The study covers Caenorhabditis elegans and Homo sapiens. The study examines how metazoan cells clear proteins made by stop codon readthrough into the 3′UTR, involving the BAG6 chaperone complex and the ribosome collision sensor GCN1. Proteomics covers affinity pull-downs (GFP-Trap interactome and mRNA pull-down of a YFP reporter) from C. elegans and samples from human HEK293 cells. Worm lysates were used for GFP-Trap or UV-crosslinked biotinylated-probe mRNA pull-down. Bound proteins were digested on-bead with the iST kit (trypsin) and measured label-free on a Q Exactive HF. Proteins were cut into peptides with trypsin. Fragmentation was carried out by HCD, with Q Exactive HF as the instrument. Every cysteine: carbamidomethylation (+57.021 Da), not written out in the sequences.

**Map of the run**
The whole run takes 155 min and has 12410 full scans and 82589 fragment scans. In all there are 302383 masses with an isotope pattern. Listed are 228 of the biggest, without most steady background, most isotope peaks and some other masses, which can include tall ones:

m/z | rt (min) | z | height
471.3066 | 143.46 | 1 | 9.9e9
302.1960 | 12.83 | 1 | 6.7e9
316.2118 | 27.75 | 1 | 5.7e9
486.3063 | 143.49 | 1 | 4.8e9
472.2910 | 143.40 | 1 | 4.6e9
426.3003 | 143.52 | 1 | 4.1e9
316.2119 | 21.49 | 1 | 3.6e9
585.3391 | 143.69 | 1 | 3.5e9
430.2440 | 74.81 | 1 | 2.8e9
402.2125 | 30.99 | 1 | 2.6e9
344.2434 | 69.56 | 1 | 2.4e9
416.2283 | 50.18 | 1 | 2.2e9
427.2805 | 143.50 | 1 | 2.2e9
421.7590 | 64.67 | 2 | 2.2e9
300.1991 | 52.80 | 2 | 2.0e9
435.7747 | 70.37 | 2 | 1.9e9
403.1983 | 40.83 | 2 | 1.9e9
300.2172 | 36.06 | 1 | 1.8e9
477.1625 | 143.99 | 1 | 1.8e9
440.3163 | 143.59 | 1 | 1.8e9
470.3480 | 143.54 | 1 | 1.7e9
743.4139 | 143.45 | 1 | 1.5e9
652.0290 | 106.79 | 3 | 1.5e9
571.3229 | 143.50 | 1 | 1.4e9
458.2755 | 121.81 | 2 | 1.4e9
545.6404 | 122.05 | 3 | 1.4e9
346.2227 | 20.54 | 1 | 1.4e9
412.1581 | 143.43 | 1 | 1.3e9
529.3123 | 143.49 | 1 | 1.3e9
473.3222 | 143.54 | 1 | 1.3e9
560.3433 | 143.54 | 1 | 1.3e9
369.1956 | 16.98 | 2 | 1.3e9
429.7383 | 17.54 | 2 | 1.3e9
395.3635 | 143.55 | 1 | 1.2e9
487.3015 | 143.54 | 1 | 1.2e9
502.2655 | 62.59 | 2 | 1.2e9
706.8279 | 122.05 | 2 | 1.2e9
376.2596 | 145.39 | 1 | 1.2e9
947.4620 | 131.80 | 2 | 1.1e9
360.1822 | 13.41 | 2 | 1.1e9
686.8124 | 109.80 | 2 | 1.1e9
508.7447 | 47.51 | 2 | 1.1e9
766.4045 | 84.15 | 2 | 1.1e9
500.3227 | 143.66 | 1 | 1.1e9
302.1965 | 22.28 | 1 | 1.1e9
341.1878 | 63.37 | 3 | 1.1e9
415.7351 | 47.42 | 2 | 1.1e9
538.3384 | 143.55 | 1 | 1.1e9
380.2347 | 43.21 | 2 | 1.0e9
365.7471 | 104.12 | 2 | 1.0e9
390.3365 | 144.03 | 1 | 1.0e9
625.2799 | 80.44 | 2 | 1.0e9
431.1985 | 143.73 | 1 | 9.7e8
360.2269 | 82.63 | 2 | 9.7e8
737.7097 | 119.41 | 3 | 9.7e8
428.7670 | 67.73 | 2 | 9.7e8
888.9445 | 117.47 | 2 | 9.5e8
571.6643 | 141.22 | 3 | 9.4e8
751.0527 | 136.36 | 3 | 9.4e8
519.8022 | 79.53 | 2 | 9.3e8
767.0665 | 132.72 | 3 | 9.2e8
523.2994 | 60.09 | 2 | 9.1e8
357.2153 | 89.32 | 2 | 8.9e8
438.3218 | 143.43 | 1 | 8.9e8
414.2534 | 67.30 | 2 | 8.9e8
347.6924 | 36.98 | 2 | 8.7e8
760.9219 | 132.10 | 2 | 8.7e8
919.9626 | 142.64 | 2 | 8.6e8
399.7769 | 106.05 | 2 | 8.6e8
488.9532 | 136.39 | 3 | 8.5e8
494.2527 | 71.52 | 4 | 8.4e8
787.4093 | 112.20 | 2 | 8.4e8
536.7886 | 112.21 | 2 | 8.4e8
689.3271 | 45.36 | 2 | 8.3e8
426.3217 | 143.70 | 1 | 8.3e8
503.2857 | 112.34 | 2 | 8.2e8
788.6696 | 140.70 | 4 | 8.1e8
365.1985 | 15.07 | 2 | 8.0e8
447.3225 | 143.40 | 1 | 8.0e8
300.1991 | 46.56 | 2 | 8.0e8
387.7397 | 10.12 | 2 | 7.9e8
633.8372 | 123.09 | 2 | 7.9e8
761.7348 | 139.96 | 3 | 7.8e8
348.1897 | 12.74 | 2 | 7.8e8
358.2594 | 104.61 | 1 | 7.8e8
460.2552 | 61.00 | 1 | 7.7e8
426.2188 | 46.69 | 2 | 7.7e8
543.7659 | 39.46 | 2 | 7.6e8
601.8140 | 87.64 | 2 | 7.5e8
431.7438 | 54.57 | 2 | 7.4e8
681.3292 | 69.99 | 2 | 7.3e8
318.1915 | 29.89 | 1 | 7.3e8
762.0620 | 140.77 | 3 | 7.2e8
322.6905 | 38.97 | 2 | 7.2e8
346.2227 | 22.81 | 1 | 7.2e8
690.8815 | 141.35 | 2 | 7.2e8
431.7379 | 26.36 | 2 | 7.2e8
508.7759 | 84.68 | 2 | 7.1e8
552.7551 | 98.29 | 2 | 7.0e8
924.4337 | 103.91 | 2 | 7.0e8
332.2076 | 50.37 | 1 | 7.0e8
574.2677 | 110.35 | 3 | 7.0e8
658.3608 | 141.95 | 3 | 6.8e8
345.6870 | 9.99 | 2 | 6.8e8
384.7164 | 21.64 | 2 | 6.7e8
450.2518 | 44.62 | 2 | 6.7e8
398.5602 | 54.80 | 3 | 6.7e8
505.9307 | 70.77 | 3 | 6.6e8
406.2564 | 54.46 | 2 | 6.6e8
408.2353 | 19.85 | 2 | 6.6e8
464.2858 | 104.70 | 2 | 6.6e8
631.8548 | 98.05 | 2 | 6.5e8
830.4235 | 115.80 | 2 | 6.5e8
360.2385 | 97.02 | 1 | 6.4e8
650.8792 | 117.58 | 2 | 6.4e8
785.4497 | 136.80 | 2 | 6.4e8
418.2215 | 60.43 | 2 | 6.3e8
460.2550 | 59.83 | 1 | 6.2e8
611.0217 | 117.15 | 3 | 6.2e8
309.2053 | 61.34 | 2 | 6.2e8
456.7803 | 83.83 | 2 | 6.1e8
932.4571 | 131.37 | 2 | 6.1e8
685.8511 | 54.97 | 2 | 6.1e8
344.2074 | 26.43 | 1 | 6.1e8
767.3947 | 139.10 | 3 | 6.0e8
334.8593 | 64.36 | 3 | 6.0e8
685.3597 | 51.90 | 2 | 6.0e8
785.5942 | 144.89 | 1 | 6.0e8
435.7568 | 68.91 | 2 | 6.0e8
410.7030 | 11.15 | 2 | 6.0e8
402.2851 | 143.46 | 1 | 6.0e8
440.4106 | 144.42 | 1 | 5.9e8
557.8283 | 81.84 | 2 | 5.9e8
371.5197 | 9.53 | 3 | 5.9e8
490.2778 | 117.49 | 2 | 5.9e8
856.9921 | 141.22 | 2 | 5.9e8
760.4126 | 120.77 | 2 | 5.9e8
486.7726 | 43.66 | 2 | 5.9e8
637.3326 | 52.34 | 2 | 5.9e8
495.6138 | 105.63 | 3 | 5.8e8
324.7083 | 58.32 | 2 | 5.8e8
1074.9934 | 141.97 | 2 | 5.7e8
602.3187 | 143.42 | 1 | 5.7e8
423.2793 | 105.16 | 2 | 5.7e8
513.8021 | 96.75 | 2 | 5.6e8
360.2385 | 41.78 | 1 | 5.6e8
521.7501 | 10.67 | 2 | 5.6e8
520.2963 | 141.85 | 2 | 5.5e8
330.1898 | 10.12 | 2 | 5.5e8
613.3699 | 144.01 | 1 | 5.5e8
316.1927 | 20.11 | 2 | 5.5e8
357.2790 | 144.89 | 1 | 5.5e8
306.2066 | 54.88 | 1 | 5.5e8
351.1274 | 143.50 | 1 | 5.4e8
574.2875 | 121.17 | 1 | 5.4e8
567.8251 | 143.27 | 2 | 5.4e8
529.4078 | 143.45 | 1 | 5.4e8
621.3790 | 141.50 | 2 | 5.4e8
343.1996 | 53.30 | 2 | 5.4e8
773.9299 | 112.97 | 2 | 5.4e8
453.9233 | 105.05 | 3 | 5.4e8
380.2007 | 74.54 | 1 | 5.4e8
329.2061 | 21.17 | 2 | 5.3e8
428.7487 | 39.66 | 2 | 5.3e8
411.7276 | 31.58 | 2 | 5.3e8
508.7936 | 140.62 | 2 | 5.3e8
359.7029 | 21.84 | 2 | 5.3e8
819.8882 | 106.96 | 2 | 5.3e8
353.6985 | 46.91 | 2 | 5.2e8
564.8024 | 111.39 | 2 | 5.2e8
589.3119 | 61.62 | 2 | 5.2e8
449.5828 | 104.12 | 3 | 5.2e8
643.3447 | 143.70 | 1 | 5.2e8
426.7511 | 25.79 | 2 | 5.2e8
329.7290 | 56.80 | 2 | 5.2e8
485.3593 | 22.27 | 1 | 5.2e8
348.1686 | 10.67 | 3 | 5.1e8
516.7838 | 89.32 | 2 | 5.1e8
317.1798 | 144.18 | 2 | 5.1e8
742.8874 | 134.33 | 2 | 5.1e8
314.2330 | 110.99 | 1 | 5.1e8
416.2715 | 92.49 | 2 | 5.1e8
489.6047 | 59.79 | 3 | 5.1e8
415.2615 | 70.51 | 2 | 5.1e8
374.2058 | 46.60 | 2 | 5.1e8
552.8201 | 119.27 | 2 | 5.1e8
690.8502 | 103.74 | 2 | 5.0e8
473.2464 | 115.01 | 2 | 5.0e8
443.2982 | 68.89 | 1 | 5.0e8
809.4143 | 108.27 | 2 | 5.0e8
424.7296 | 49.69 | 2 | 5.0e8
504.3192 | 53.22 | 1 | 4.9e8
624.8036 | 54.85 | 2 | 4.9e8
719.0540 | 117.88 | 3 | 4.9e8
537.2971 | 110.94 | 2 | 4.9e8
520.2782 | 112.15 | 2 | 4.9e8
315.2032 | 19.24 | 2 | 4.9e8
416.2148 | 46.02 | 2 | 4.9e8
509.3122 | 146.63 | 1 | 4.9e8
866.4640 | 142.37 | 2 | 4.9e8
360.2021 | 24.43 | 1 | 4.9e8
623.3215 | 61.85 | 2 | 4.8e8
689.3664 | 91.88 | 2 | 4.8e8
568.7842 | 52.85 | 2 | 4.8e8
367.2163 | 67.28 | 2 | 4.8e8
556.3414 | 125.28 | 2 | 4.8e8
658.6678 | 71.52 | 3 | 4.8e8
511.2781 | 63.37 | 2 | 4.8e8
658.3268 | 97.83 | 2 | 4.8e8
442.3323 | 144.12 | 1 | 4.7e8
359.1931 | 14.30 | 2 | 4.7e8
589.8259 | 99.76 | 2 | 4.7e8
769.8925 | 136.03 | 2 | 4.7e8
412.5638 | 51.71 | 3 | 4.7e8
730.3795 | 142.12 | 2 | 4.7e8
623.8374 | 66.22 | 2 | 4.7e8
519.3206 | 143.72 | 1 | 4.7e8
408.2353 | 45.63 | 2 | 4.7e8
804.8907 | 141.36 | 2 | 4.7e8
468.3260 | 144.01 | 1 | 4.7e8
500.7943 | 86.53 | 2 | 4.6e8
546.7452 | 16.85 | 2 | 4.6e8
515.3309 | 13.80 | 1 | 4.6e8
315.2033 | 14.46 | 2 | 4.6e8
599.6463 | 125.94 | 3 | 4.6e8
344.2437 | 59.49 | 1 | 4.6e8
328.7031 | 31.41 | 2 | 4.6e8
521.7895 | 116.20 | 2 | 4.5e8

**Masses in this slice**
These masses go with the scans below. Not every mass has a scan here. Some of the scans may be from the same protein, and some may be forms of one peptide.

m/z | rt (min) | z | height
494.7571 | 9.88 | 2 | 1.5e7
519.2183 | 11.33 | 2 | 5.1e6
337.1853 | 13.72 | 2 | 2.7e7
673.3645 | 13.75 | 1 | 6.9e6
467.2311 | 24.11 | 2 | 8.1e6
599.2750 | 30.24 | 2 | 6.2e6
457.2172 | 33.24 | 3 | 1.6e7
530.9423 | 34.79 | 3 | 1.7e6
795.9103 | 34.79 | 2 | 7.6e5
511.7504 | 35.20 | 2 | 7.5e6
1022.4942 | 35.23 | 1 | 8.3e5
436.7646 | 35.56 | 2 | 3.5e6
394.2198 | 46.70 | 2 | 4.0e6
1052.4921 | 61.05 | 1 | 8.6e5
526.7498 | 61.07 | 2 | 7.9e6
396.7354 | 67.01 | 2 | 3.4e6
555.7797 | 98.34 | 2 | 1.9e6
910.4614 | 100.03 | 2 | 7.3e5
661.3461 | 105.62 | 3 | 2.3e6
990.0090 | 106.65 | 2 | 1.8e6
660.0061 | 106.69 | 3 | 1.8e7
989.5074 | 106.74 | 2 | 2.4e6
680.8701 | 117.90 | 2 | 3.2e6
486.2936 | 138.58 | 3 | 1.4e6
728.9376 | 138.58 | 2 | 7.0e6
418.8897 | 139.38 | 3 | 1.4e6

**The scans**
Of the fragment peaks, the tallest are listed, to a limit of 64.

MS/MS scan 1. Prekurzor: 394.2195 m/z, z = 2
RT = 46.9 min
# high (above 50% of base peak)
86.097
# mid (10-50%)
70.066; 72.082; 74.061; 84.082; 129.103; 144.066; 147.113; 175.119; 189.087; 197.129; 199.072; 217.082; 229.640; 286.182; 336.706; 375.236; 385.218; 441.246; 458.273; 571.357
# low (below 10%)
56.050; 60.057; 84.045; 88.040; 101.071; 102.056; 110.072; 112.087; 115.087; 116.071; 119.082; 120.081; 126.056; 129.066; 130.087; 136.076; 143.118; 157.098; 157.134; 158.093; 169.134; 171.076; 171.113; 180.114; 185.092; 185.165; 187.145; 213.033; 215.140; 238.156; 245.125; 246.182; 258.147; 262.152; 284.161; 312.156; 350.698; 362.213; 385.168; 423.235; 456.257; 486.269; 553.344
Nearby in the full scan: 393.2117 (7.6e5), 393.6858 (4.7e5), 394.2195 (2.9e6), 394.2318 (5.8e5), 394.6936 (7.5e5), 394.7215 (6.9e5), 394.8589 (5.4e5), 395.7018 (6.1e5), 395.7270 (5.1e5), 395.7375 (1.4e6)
Identified fragments: 175.119 y1 | 262.152 y2 | 458.273 y4 | 229.640 y4(2+) | 571.357 y5 | 286.182 y5(2+) | 217.082 b2 | 158.093 y1-NH3 | 245.125 y2-NH3 | 441.246 y4-NH3 | 553.344 y5-H2O | 199.072 b2-H2O | 312.156 b3-H2O | 102.056 a1 | 189.087 a2 | 385.218 parent-H2O(2+) | 169.134 int. PV-CO | 197.129 int. PV | 284.161 int. PVS | 70.066 imm P | 72.082 imm V | 84.045 imm E-H2O | 86.097 imm L/I | 112.087 imm R-NH3
First choice: ESLPVSR
Certainty: fairly high, 85%
Other candidates: something else, very low, 15%

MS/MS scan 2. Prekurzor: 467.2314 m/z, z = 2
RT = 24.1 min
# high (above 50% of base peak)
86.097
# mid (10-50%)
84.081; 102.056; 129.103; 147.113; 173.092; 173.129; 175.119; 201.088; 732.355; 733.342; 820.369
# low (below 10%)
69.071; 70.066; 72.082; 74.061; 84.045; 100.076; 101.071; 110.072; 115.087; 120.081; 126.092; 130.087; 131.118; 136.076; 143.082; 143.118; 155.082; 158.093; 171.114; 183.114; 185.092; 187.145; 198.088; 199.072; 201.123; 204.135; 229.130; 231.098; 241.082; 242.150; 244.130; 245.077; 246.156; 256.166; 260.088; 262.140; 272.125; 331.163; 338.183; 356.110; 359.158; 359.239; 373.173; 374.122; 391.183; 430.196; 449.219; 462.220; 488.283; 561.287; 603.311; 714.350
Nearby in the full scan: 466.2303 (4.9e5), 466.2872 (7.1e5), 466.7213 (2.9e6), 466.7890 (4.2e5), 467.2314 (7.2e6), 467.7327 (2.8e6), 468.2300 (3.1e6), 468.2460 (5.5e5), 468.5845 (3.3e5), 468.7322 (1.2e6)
Identified fragments: 147.113 y1 | 262.140 y2 | 391.183 y3 | 462.220 y4 | 561.287 y5 | 733.342 y7 | 820.369 y8 | 201.123 b2 | 373.173 b4 | 129.103 y1-H2O | 130.087 y1-NH3 | 244.130 y2-H2O | 183.114 b2-H2O | 173.129 a2 | 143.118 int. VA-CO | 171.114 int. VA | 173.092 int. AE-CO | 201.088 int. AE | 245.077 int. ED | 260.088 int. SGD | 272.125 int. GDV | 359.158 int. SGDV | 72.082 imm V | 84.045 imm E-H2O | 84.081 imm K-NH3 | 86.097 imm L/I | 102.056 imm E
First choice: ISGDVAEDK
Certainty: high, 99%

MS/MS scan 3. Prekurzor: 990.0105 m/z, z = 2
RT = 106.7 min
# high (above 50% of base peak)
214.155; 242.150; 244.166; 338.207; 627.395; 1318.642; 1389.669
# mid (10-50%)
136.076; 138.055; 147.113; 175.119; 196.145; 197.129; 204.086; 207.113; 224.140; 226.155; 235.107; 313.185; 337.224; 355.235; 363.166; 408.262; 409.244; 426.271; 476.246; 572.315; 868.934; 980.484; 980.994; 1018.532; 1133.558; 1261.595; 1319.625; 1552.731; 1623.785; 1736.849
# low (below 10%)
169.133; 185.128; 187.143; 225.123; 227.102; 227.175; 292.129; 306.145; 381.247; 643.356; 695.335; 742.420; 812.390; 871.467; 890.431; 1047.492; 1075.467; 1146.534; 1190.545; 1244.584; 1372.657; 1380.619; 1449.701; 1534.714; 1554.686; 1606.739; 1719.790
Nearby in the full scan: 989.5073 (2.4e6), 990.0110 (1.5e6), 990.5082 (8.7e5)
Identified fragments: 147.113 y1 | 244.166 y2 | 627.395 y5 | 742.420 y6 | 871.467 y7 | 1018.532 y8 | 1133.558 y9 | 1318.642 y11 | 1389.669 y12 | 695.335 y12(2+) | 1552.731 y13 | 1623.785 y14 | 812.390 y14(2+) | 1736.849 y15 | 868.934 y15(2+) | 242.150 b2 | 355.235 b3 | 426.271 b4 | 226.155 y2-H2O | 1244.584 y10-NH3 | 1372.657 y12-NH3 | 1534.714 y13-H2O | 1606.739 y14-NH3 | 224.140 b2-H2O | 225.123 b2-NH3 | 337.224 b3-H2O | 338.207 b3-NH3 | 408.262 b4-H2O | 409.244 b4-NH3 | 572.315 b5-NH3 | 214.155 a2 | 980.484 parent-H2O(2+) | 980.994 parent-NH3(2+) | 185.128 int. LA | 207.113 int. AY-CO | 227.175 int. IL | 235.107 int. AY | 292.129 int. YAG | 306.145 int. AYA | 363.166 int. AYAG | 136.076 imm Y
First choice: QILAYAGQDFEDNRIPK picked at isotope +1
Certainty: high, 99%

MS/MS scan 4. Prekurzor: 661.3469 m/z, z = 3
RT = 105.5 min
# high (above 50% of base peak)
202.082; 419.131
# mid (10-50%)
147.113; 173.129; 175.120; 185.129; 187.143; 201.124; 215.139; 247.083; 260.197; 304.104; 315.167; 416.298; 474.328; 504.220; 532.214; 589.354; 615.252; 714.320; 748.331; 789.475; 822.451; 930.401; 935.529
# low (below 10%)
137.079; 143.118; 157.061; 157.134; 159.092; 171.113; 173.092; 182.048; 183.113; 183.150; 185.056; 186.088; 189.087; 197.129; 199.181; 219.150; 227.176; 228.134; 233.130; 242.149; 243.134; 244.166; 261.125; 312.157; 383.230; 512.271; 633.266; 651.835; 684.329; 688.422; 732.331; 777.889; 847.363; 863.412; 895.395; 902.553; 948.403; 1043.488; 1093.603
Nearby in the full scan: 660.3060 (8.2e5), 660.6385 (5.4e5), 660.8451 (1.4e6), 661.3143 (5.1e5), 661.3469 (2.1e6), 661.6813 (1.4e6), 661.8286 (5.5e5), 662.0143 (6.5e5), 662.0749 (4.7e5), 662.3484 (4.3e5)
Identified fragments: 147.113 y1 | 416.298 y3 | 822.451 y7 | 935.529 y8 | 1093.603 y10 | 777.889 y15(2+) | 202.082 b2 | 315.167 b3 | 185.056 b2-NH3 | 242.149 int. LGA
First choice: SNLLATSSDGTLGAYDLRK
Certainty: fairly high, 90%

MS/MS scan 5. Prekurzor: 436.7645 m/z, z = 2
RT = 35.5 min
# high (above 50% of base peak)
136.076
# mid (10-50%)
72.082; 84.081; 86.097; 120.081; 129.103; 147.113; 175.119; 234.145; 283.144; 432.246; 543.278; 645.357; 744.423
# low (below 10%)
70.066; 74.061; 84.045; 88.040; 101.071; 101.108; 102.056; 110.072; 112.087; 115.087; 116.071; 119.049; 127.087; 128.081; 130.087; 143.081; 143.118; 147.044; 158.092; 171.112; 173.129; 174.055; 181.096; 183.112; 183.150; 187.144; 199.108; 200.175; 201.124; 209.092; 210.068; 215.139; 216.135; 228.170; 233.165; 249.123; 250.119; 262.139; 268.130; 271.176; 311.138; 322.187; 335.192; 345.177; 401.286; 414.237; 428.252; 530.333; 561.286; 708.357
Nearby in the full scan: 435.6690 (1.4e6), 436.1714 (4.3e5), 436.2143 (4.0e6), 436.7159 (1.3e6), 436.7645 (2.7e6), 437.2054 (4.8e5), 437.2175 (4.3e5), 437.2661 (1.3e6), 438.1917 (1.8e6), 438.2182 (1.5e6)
Identified fragments: 175.119 y1 | 401.286 y3 | 530.333 y4 | 645.357 y5 | 744.423 y6 | 228.170 b2 | 158.092 y1-NH3 | 271.176 y2-NH3 | 101.108 a1 | 200.175 a2 | 428.252 parent-NH3(2+) | 72.082 imm V | 84.045 imm E-H2O | 84.081 imm K-NH3 | 86.097 imm L/I | 88.040 imm D | 102.056 imm E | 112.087 imm R-NH3
First choice: KVDELIR
Certainty: high, 98%

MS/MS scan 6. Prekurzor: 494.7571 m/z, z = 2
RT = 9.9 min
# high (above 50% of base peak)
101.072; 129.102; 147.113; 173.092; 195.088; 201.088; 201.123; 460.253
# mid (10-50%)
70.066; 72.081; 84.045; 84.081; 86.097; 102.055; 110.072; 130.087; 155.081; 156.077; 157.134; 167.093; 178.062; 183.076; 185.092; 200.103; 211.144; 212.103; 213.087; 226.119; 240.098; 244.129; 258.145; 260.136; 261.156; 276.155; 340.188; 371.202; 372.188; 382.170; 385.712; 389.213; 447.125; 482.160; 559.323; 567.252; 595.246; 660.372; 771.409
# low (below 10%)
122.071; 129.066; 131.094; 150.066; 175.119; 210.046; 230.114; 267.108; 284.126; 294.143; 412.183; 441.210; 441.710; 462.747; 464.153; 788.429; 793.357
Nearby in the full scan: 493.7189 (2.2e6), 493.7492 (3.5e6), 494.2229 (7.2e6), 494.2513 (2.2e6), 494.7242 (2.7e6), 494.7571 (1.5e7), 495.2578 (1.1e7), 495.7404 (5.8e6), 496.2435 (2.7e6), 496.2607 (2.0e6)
Identified fragments: 147.113 y1 | 261.156 y2 | 389.213 y3 | 460.253 y4 | 559.323 y5 | 660.372 y6 | 788.429 y7 | 201.088 b2 | 129.102 y1-H2O | 130.087 y1-NH3 | 244.129 y2-NH3 | 371.202 y3-H2O | 372.188 y3-NH3 | 771.409 y7-NH3 | 385.712 y7-H2O(2+) | 183.076 b2-H2O | 412.183 b4-H2O | 173.092 a2 | 72.081 imm V | 84.045 imm E-H2O | 84.081 imm K-NH3 | 101.072 imm Q | 102.055 imm E
First choice: AEQTVAQNK
Certainty: high, 99%

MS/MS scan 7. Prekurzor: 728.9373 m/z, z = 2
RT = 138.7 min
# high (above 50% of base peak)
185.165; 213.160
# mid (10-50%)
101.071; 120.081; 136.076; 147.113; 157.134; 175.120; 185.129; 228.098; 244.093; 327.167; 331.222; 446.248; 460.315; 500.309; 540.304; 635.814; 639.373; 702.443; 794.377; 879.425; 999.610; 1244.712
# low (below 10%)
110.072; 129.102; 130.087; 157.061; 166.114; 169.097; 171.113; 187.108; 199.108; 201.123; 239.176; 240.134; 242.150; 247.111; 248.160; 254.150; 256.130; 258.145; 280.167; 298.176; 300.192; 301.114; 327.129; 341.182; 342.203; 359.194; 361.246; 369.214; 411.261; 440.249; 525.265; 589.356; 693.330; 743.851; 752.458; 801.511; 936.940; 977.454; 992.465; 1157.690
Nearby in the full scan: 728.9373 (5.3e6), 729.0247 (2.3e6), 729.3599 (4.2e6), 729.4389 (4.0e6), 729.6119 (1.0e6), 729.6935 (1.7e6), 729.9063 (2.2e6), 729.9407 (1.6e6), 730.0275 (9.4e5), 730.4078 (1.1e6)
Identified fragments: 147.113 y1 | 248.160 y2 | 361.246 y3 | 460.315 y4 | 589.356 y5 | 702.443 y6 | 801.511 y7 | 999.610 y9 | 500.309 y9(2+) | 1157.690 y11 | 1244.712 y12 | 213.160 b2 | 300.192 b3 | 129.102 y1-H2O | 130.087 y1-NH3 | 369.214 b4-H2O | 440.249 b5-H2O | 185.165 a2 | 169.097 int. AP | 171.113 int. PT-CO | 187.108 int. VS | 199.108 int. PT | 201.123 int. TV | 256.130 int. SAP | 280.167 int. PTV-H2O | 298.176 int. PTV | 342.203 int. VLE | 411.261 int. PTVL | 540.304 int. PTVLE | 639.373 int. PTVLEV
First choice: IVSSAPTVLEVITK
Certainty: high, 99%

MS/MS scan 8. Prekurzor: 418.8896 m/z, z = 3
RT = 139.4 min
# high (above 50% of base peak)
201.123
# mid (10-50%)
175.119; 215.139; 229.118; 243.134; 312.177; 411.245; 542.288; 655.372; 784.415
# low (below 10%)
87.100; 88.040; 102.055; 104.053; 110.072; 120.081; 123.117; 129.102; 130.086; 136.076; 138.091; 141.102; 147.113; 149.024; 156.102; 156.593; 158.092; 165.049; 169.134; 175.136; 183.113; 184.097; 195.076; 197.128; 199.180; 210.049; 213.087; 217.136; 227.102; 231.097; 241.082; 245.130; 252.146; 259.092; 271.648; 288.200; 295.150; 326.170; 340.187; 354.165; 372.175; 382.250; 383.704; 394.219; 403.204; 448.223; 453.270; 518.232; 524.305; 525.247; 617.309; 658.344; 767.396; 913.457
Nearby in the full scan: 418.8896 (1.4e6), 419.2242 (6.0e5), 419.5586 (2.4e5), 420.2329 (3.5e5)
Identified fragments: 175.119 y1 | 312.177 y2 | 156.593 y2(2+) | 411.245 y3 | 542.288 y4 | 271.648 y4(2+) | 655.372 y5 | 784.415 y6 | 913.457 y7 | 229.118 b2 | 158.092 y1-NH3 | 295.150 y2-NH3 | 394.219 y3-NH3 | 383.704 y6-H2O(2+) | 448.223 y7-H2O(2+) | 88.040 a1 | 201.123 a2 | 215.139 int. LE-CO | 217.136 int. IM-CO | 231.097 int. EE-CO | 241.082 int. EE-H2O | 243.134 int. LE | 245.130 int. IM | 259.092 int. EE | 354.165 int. LEE-H2O | 372.175 int. LEE | 102.055 imm E | 104.053 imm M | 110.072 imm H
First choice: DLLEEIMVHR
Certainty: high, 99%

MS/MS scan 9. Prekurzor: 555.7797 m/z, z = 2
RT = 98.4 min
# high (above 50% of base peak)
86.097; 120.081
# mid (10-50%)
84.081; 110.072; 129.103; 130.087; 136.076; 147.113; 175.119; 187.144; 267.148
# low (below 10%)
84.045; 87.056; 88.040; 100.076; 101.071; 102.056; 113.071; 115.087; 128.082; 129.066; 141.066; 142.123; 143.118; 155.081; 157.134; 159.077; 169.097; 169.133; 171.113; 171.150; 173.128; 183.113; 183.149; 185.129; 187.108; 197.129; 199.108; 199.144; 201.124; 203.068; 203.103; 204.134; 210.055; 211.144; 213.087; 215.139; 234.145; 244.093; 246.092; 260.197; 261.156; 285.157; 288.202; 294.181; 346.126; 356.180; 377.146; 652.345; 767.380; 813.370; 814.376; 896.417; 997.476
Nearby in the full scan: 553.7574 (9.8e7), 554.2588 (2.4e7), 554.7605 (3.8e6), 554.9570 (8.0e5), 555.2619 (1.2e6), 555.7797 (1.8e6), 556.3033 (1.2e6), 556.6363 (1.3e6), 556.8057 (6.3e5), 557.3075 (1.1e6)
Identified fragments: 147.113 y1 | 260.197 y2 | 652.345 y5 | 767.380 y6 | 896.417 y7 | 997.476 y8 | 215.139 b2 | 129.103 y1-H2O | 130.087 y1-NH3 | 197.129 b2-H2O | 187.144 a2 | 246.092 int. NM | 346.126 int. TED | 377.146 int. DFN | 84.045 imm E-H2O | 84.081 imm K-NH3 | 86.097 imm L/I | 87.056 imm N | 88.040 imm D | 102.056 imm E | 120.081 imm F
First choice: ITEDFNMLK
Certainty: high, 99%

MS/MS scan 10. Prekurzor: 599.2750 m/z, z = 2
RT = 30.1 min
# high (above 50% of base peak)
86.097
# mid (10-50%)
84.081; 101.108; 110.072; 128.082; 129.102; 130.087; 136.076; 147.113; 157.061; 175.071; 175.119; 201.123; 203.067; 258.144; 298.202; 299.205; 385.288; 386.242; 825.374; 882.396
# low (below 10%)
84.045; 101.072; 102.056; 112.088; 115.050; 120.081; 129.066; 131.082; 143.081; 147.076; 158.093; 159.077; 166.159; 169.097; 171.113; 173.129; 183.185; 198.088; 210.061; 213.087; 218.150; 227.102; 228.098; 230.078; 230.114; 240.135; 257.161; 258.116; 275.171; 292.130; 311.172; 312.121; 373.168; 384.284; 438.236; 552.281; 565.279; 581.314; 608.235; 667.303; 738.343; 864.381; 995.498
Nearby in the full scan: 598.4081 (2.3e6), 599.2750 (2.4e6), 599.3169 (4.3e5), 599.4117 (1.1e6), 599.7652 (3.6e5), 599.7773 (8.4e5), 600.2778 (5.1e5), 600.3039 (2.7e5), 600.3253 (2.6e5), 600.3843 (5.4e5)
Identified fragments: 147.113 y1 | 275.171 y2 | 438.236 y3 | 552.281 y4 | 667.303 y5 | 738.343 y6 | 825.374 y7 | 882.396 y8 | 203.067 b2 | 373.168 b4 | 129.102 y1-H2O | 130.087 y1-NH3 | 257.161 y2-H2O | 258.144 y2-NH3 | 864.381 y8-H2O | 175.071 a2 | 131.082 int. SA-CO | 159.077 int. SA | 171.113 int. IG | 230.078 int. DN | 292.130 int. YQ | 84.045 imm Q-NH3 | 84.081 imm K-NH3 | 86.097 imm L/I | 101.072 imm Q | 101.108 imm K | 136.076 imm Y
First choice: SDIGSADNYQK
Certainty: high, 99%

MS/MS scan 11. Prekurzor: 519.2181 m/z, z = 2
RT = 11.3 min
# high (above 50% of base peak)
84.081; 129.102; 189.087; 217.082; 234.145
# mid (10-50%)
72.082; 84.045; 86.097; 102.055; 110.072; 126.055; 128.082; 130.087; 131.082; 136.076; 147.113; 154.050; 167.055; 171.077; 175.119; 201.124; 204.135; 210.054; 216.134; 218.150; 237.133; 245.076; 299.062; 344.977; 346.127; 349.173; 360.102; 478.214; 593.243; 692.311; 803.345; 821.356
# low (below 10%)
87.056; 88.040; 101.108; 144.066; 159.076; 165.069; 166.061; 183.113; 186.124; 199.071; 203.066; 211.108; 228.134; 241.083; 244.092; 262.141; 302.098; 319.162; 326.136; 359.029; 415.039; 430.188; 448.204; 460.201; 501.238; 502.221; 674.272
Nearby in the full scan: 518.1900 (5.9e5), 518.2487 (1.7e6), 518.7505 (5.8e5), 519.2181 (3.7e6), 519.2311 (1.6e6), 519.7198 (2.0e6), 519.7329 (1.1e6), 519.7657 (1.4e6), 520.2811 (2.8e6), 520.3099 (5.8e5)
Identified fragments: 147.113 y1 | 234.145 y2 | 349.173 y3 | 478.214 y4 | 593.243 y5 | 692.311 y6 | 821.356 y7 | 217.082 b2 | 346.127 b3 | 129.102 y1-H2O | 130.087 y1-NH3 | 216.134 y2-H2O | 460.201 y4-H2O | 803.345 y7-H2O | 199.071 b2-H2O | 189.087 a2 | 203.066 int. DS | 245.076 int. DE | 360.102 int. DED | 72.082 imm V | 84.045 imm E-H2O | 84.081 imm K-NH3 | 88.040 imm D | 101.108 imm K | 102.055 imm E
First choice: SEEVDEDSK
Certainty: high, 99%

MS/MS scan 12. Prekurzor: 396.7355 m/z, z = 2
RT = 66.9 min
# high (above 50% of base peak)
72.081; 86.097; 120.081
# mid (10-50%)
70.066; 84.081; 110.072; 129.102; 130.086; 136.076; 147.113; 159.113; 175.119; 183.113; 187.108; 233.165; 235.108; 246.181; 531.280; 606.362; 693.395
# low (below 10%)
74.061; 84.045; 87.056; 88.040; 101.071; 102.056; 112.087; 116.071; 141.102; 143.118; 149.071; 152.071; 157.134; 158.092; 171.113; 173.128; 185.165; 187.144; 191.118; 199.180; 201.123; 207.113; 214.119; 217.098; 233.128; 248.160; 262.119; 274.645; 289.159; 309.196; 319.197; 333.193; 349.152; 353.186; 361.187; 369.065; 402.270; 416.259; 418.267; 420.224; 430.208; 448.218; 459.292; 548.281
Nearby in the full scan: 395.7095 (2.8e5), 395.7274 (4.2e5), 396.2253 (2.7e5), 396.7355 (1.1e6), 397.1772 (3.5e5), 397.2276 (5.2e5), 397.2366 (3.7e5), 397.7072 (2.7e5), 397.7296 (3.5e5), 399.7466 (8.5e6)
Identified fragments: 147.113 y1 | 246.181 y2 | 402.270 y4 | 459.292 y5 | 606.362 y6 | 693.395 y7 | 187.108 b2 | 448.218 b5 | 129.102 y1-H2O | 130.086 y1-NH3 | 430.208 b5-H2O | 159.113 a2 | 420.224 a5 | 207.113 int. SF-CO | 214.119 int. GGV | 217.098 int. SF-H2O | 235.108 int. SF | 262.119 int. FGG | 349.152 int. SFGG | 361.187 int. FGGV | 72.081 imm V | 84.081 imm K-NH3 | 120.081 imm F
First choice: VSFGGVVK
Certainty: high, 99%

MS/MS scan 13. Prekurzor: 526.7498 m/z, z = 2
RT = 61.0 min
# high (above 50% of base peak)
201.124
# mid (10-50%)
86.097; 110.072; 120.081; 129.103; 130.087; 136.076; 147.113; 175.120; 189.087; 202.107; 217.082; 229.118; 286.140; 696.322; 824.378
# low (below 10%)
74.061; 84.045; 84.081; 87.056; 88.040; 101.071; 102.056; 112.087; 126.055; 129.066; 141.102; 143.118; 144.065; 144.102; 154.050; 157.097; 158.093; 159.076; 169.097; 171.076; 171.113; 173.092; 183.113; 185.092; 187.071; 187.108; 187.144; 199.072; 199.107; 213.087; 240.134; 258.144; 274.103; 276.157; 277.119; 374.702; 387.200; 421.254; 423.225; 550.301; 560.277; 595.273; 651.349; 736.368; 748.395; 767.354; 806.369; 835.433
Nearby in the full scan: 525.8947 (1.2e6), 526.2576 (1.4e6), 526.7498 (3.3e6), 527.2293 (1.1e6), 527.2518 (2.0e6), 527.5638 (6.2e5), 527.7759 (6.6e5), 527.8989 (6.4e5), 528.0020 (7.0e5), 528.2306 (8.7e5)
Identified fragments: 147.113 y1 | 276.157 y2 | 423.225 y3 | 595.273 y5 | 696.322 y6 | 767.354 y7 | 824.378 y8 | 229.118 b2 | 286.140 b3 | 129.103 y1-H2O | 130.087 y1-NH3 | 806.369 y8-H2O | 88.040 a1 | 201.124 a2 | 258.144 a3 | 101.071 int. GA-CO | 129.066 int. GA | 143.118 int. LG-CO | 159.076 int. TG | 171.113 int. LG | 173.092 int. AT | 274.103 int. TGD | 277.119 int. FE | 74.061 imm T | 84.045 imm E-H2O | 84.081 imm K-NH3 | 86.097 imm L/I | 102.056 imm E | 120.081 imm F
First choice: DLGATGDFEK
Certainty: high, 99%

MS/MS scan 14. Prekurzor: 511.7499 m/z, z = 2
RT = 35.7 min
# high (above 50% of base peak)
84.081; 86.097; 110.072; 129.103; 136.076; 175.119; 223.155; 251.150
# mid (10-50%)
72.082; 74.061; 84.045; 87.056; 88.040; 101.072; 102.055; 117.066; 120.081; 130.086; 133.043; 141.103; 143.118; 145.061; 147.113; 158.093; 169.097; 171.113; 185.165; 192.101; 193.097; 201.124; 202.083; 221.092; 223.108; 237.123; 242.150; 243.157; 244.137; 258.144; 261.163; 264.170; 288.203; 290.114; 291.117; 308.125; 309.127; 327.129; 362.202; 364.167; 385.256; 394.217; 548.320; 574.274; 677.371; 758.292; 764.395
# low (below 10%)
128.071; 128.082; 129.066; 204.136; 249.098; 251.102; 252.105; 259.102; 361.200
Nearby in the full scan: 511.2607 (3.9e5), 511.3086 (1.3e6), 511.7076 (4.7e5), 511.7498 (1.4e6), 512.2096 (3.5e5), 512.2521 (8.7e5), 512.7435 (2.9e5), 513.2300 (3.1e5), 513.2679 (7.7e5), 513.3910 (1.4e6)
Identified fragments: 175.119 y1 | 288.203 y2 | 385.256 y3 | 548.320 y4 | 764.395 y6 | 145.061 b2 | 259.102 b3 | 158.093 y1-NH3 | 117.066 a2 | 84.045 imm E-H2O | 86.097 imm L/I | 87.056 imm N | 102.055 imm E | 136.076 imm Y
First choice: SGNSEYPIR
Certainty: high, 99%

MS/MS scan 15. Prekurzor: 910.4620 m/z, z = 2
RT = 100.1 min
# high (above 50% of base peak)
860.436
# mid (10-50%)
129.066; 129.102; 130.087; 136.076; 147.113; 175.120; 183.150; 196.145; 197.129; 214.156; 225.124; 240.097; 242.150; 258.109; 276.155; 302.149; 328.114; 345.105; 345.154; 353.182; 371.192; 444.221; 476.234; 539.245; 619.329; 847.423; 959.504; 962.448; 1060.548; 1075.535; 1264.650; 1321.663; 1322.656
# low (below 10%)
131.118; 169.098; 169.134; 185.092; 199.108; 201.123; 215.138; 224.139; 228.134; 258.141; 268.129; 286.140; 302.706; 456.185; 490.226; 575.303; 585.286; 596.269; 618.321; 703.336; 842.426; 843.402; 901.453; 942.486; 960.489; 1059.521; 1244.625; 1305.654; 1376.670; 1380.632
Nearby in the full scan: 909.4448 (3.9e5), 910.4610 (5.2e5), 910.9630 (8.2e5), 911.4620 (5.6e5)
Identified fragments: 147.113 y1 | 276.155 y2 | 476.234 y4 | 575.303 y5 | 860.436 y8 | 959.504 y9 | 1060.548 y10 | 1264.650 y12 | 1321.663 y13 | 242.150 b2 | 371.192 b3 | 129.102 y1-H2O | 130.087 y1-NH3 | 258.141 y2-H2O | 842.426 y8-H2O | 224.139 b2-H2O | 225.124 b2-NH3 | 353.182 b3-H2O | 539.245 b5-NH3 | 596.269 b6-NH3 | 843.402 b8-H2O | 214.156 a2 | 901.453 parent-H2O(2+) | 169.134 int. VP-CO | 185.092 int. PS | 197.129 int. VP | 201.123 int. TV | 240.097 int. EQ-H2O | 258.109 int. EQ | 268.129 int. PST-H2O | 286.140 int. PST | 585.286 int. PSTVAE | 1322.656 y13 M+1
First choice: QIEQGGFTVPSTVAEEK
Certainty: high, 99%

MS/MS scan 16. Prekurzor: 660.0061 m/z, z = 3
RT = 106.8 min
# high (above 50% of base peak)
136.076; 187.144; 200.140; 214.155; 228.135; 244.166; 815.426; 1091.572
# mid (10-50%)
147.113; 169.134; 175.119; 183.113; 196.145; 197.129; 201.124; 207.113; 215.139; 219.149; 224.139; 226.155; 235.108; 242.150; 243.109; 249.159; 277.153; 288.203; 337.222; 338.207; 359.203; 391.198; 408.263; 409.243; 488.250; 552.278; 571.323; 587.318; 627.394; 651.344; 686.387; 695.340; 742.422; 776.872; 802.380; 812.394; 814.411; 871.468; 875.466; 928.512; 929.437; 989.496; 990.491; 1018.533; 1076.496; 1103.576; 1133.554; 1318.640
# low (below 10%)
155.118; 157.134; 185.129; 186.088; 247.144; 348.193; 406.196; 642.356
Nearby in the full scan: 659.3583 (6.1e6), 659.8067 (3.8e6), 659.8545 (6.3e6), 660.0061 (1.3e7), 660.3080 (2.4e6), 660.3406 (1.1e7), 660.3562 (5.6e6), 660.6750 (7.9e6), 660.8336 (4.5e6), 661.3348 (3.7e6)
Identified fragments: 147.113 y1 | 244.166 y2 | 627.394 y5 | 742.422 y6 | 871.468 y7 | 1018.533 y8 | 1133.554 y9 | 1318.640 y11 | 695.340 y12(2+) | 776.872 y13(2+) | 812.394 y14(2+) | 242.150 b2 | 226.155 y2-H2O | 224.139 b2-H2O | 337.222 b3-H2O | 338.207 b3-NH3 | 408.263 b4-H2O | 409.243 b4-NH3 | 571.323 b5-H2O | 642.356 b6-H2O | 802.380 b14-H2O(2+) | 214.155 a2 | 348.193 int. LAY | 136.076 imm Y
First choice: QILAYAGQDFEDNRIPK
Certainty: high, 99%
Likely co-fragmented peptide: GGQFDYVEFTR, charge 2, m/z 659.81; its peaks: 175.119 y1 | 243.109 b3 | 552.278 y4 | 651.344 y5 | 814.411 y6 | 929.437 y7

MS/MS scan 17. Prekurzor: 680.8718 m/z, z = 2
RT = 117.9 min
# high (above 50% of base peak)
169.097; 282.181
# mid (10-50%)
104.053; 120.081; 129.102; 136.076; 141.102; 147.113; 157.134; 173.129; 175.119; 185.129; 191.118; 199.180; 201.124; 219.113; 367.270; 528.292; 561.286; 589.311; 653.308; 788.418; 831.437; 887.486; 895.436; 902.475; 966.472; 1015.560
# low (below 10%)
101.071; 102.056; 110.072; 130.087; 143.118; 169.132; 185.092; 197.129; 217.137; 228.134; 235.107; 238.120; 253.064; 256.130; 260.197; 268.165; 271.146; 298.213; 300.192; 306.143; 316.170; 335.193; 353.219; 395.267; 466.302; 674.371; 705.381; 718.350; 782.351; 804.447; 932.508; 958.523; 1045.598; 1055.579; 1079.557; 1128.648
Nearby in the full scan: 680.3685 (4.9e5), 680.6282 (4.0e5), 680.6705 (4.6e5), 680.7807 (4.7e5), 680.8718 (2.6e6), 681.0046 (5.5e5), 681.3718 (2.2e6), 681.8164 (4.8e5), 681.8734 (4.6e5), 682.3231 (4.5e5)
Identified fragments: 175.119 y1 | 653.308 y5 | 782.351 y6 | 895.436 y7 | 966.472 y8 | 1079.557 y9 | 169.097 b2 | 282.181 b3 | 395.267 b4 | 466.302 b5 | 589.311 y5-CH4SO | 718.350 y6-CH4SO | 831.437 y7-CH4SO | 902.475 y8-CH4SO | 1015.560 y9-CH4SO | 1128.648 y10-CH4SO | 141.102 a2 | 367.270 a4 | 298.213 int. ALI | 102.056 imm E | 104.053 imm M | 136.076 imm Y
First choice: PALIALEPM(ox)YAR
Certainty: fairly high, 90%
Other candidates: PALIALEP(ox)MYAR, very low, 10%

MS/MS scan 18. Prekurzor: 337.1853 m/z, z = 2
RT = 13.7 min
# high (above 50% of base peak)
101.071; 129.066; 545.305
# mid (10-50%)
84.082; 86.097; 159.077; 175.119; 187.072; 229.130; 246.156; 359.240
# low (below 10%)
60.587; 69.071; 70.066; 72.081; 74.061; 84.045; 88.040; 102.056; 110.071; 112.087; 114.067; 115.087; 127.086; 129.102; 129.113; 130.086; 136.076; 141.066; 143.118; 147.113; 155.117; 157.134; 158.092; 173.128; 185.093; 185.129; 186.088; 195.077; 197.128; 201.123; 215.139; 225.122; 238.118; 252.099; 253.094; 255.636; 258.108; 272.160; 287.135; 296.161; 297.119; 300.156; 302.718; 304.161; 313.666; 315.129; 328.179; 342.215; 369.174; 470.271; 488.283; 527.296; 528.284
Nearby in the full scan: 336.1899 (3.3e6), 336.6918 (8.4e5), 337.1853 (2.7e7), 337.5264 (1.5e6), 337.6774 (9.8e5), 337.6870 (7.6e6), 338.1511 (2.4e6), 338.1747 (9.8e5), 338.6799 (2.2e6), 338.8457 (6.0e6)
Identified fragments: 175.119 y1 | 246.156 y2 | 359.240 y3 | 488.283 y4 | 545.305 y5 | 129.066 b2 | 186.088 b3 | 315.129 b4 | 229.130 y2-NH3 | 342.215 y3-NH3 | 470.271 y4-H2O | 527.296 y5-H2O | 297.119 b4-H2O | 101.071 a2 | 158.092 a3 | 287.135 a4 | 328.179 parent-H2O(2+) | 157.134 int. IA-CO | 159.077 int. GE-CO | 185.129 int. IA | 187.072 int. GE | 258.108 int. AGE | 300.156 int. GEI | 84.045 imm E-H2O | 86.097 imm L/I | 102.056 imm E | 112.087 imm R-NH3 | 129.113 imm R
First choice: GAGEIAR
Certainty: fairly high, 85%
Other candidates: something else, very low, 15%

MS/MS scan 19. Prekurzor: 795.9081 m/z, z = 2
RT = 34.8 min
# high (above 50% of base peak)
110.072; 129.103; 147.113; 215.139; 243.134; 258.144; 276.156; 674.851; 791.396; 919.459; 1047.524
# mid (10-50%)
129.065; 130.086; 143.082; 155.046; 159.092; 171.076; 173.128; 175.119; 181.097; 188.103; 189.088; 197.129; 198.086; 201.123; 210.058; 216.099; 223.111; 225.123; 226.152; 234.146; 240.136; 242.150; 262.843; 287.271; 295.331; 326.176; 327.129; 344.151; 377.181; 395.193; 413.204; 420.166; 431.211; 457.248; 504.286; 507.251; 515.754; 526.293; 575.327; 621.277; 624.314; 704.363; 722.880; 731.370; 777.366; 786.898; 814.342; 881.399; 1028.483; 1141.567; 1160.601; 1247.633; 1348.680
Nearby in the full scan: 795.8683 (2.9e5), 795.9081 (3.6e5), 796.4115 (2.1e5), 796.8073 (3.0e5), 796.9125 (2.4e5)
Identified fragments: 147.113 y1 | 504.286 y4 | 575.327 y5 | 704.363 y6 | 791.396 y7 | 919.459 y8 | 1047.524 y9 | 1160.601 y10 | 1247.633 y11 | 624.314 y11(2+) | 1348.680 y12 | 674.851 y12(2+) | 243.134 b2 | 431.211 b4 | 129.103 y1-H2O | 130.086 y1-NH3 | 515.754 y9-NH3(2+) | 722.880 y13-NH3(2+) | 225.123 b2-H2O | 326.176 b3-H2O | 413.204 b4-H2O | 526.293 b5-H2O | 215.139 a2 | 786.898 parent-H2O(2+) | 171.076 int. TS-H2O | 173.128 int. SL-CO | 188.103 int. QS-CO | 189.088 int. TS | 198.086 int. QS-H2O | 201.123 int. SL | 216.099 int. QS | 242.150 int. LQ
First choice: ELTSLQQSEASNRK
Certainty: high, 99%

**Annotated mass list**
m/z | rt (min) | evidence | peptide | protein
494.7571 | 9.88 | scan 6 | AEQTVAQNK | mix-1
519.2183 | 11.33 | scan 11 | SEEVDEDSK | IBR domain-containing protein (Q966A5)
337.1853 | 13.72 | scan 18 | GAGEIAR | gst-7
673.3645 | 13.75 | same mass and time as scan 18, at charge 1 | GAGEIAR | gst-7
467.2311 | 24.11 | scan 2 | ISGDVAEDK | IBR domain-containing protein (Q966A5)
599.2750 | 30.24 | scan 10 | SDIGSADNYQK | mix-1
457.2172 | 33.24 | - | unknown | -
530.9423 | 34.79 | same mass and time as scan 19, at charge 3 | ELTSLQQSEASNRK | mix-1
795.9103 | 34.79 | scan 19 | ELTSLQQSEASNRK | mix-1
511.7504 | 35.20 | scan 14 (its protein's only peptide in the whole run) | SGNSEYPIR | MD-2-related lipid-recognition domain-containing protein (Q20311) (rests on one peptide)
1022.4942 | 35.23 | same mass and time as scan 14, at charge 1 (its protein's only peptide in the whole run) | SGNSEYPIR | MD-2-related lipid-recognition domain-containing protein (Q20311) (rests on one peptide)
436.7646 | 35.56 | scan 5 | KVDELIR | mix-1
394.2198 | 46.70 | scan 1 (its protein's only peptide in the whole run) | ESLPVSR | VASt domain-containing protein (H2L0J6) (rests on one peptide)
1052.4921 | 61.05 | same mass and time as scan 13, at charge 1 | DLGATGDFEK | IBR domain-containing protein (Q966A5)
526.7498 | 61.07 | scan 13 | DLGATGDFEK | IBR domain-containing protein (Q966A5)
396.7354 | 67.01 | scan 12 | VSFGGVVK | mix-1
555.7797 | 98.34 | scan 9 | ITEDFNMLK | mix-1
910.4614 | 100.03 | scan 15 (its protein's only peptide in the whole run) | QIEQGGFTVPSTVAEEK | hydroxyacylglutathione hydrolase (Q9XXJ1) (rests on one peptide)
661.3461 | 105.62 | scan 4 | SNLLATSSDGTLGAYDLRK | 3E324
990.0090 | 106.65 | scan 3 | QILAYAGQDFEDNRIPK picked at isotope +1 | gst-7
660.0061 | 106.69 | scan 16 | QILAYAGQDFEDNRIPK | gst-7
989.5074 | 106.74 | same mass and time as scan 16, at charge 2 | QILAYAGQDFEDNRIPK | gst-7
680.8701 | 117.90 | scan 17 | PALIALEPM(ox)YAR (site uncertain) | mix-1
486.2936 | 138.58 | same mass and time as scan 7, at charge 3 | IVSSAPTVLEVITK | IBR domain-containing protein (Q966A5)
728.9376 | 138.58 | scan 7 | IVSSAPTVLEVITK | IBR domain-containing protein (Q966A5)
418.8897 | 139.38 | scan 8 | DLLEEIMVHR | IBR domain-containing protein (Q966A5)

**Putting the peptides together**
- Scans 2, 7, 8, 11 and 13: 5 peptides of IBR domain-containing protein (CELE_Y58A7A.4, Q966A5). These scans cover residues 208-216, 436-458, 617-626 and 853-862 of its 904 residues.
- Scans 3, 16 and 18: 2 peptides of Probable glutathione S-transferase 7 (gst-7, P91253). These scans cover residues 13-36 of its 206 residues.
- Scans 5, 6, 9, 10, 12, 17 and 19: 7 peptides of Mitotic chromosome and X-chromosome-associated protein mix-1 (mix-1, Q09591). These scans cover residues 445-455, 688-699, 816-824, 931-944, 1023-1031, 1041-1047 and 1087-1094 of its 1244 residues.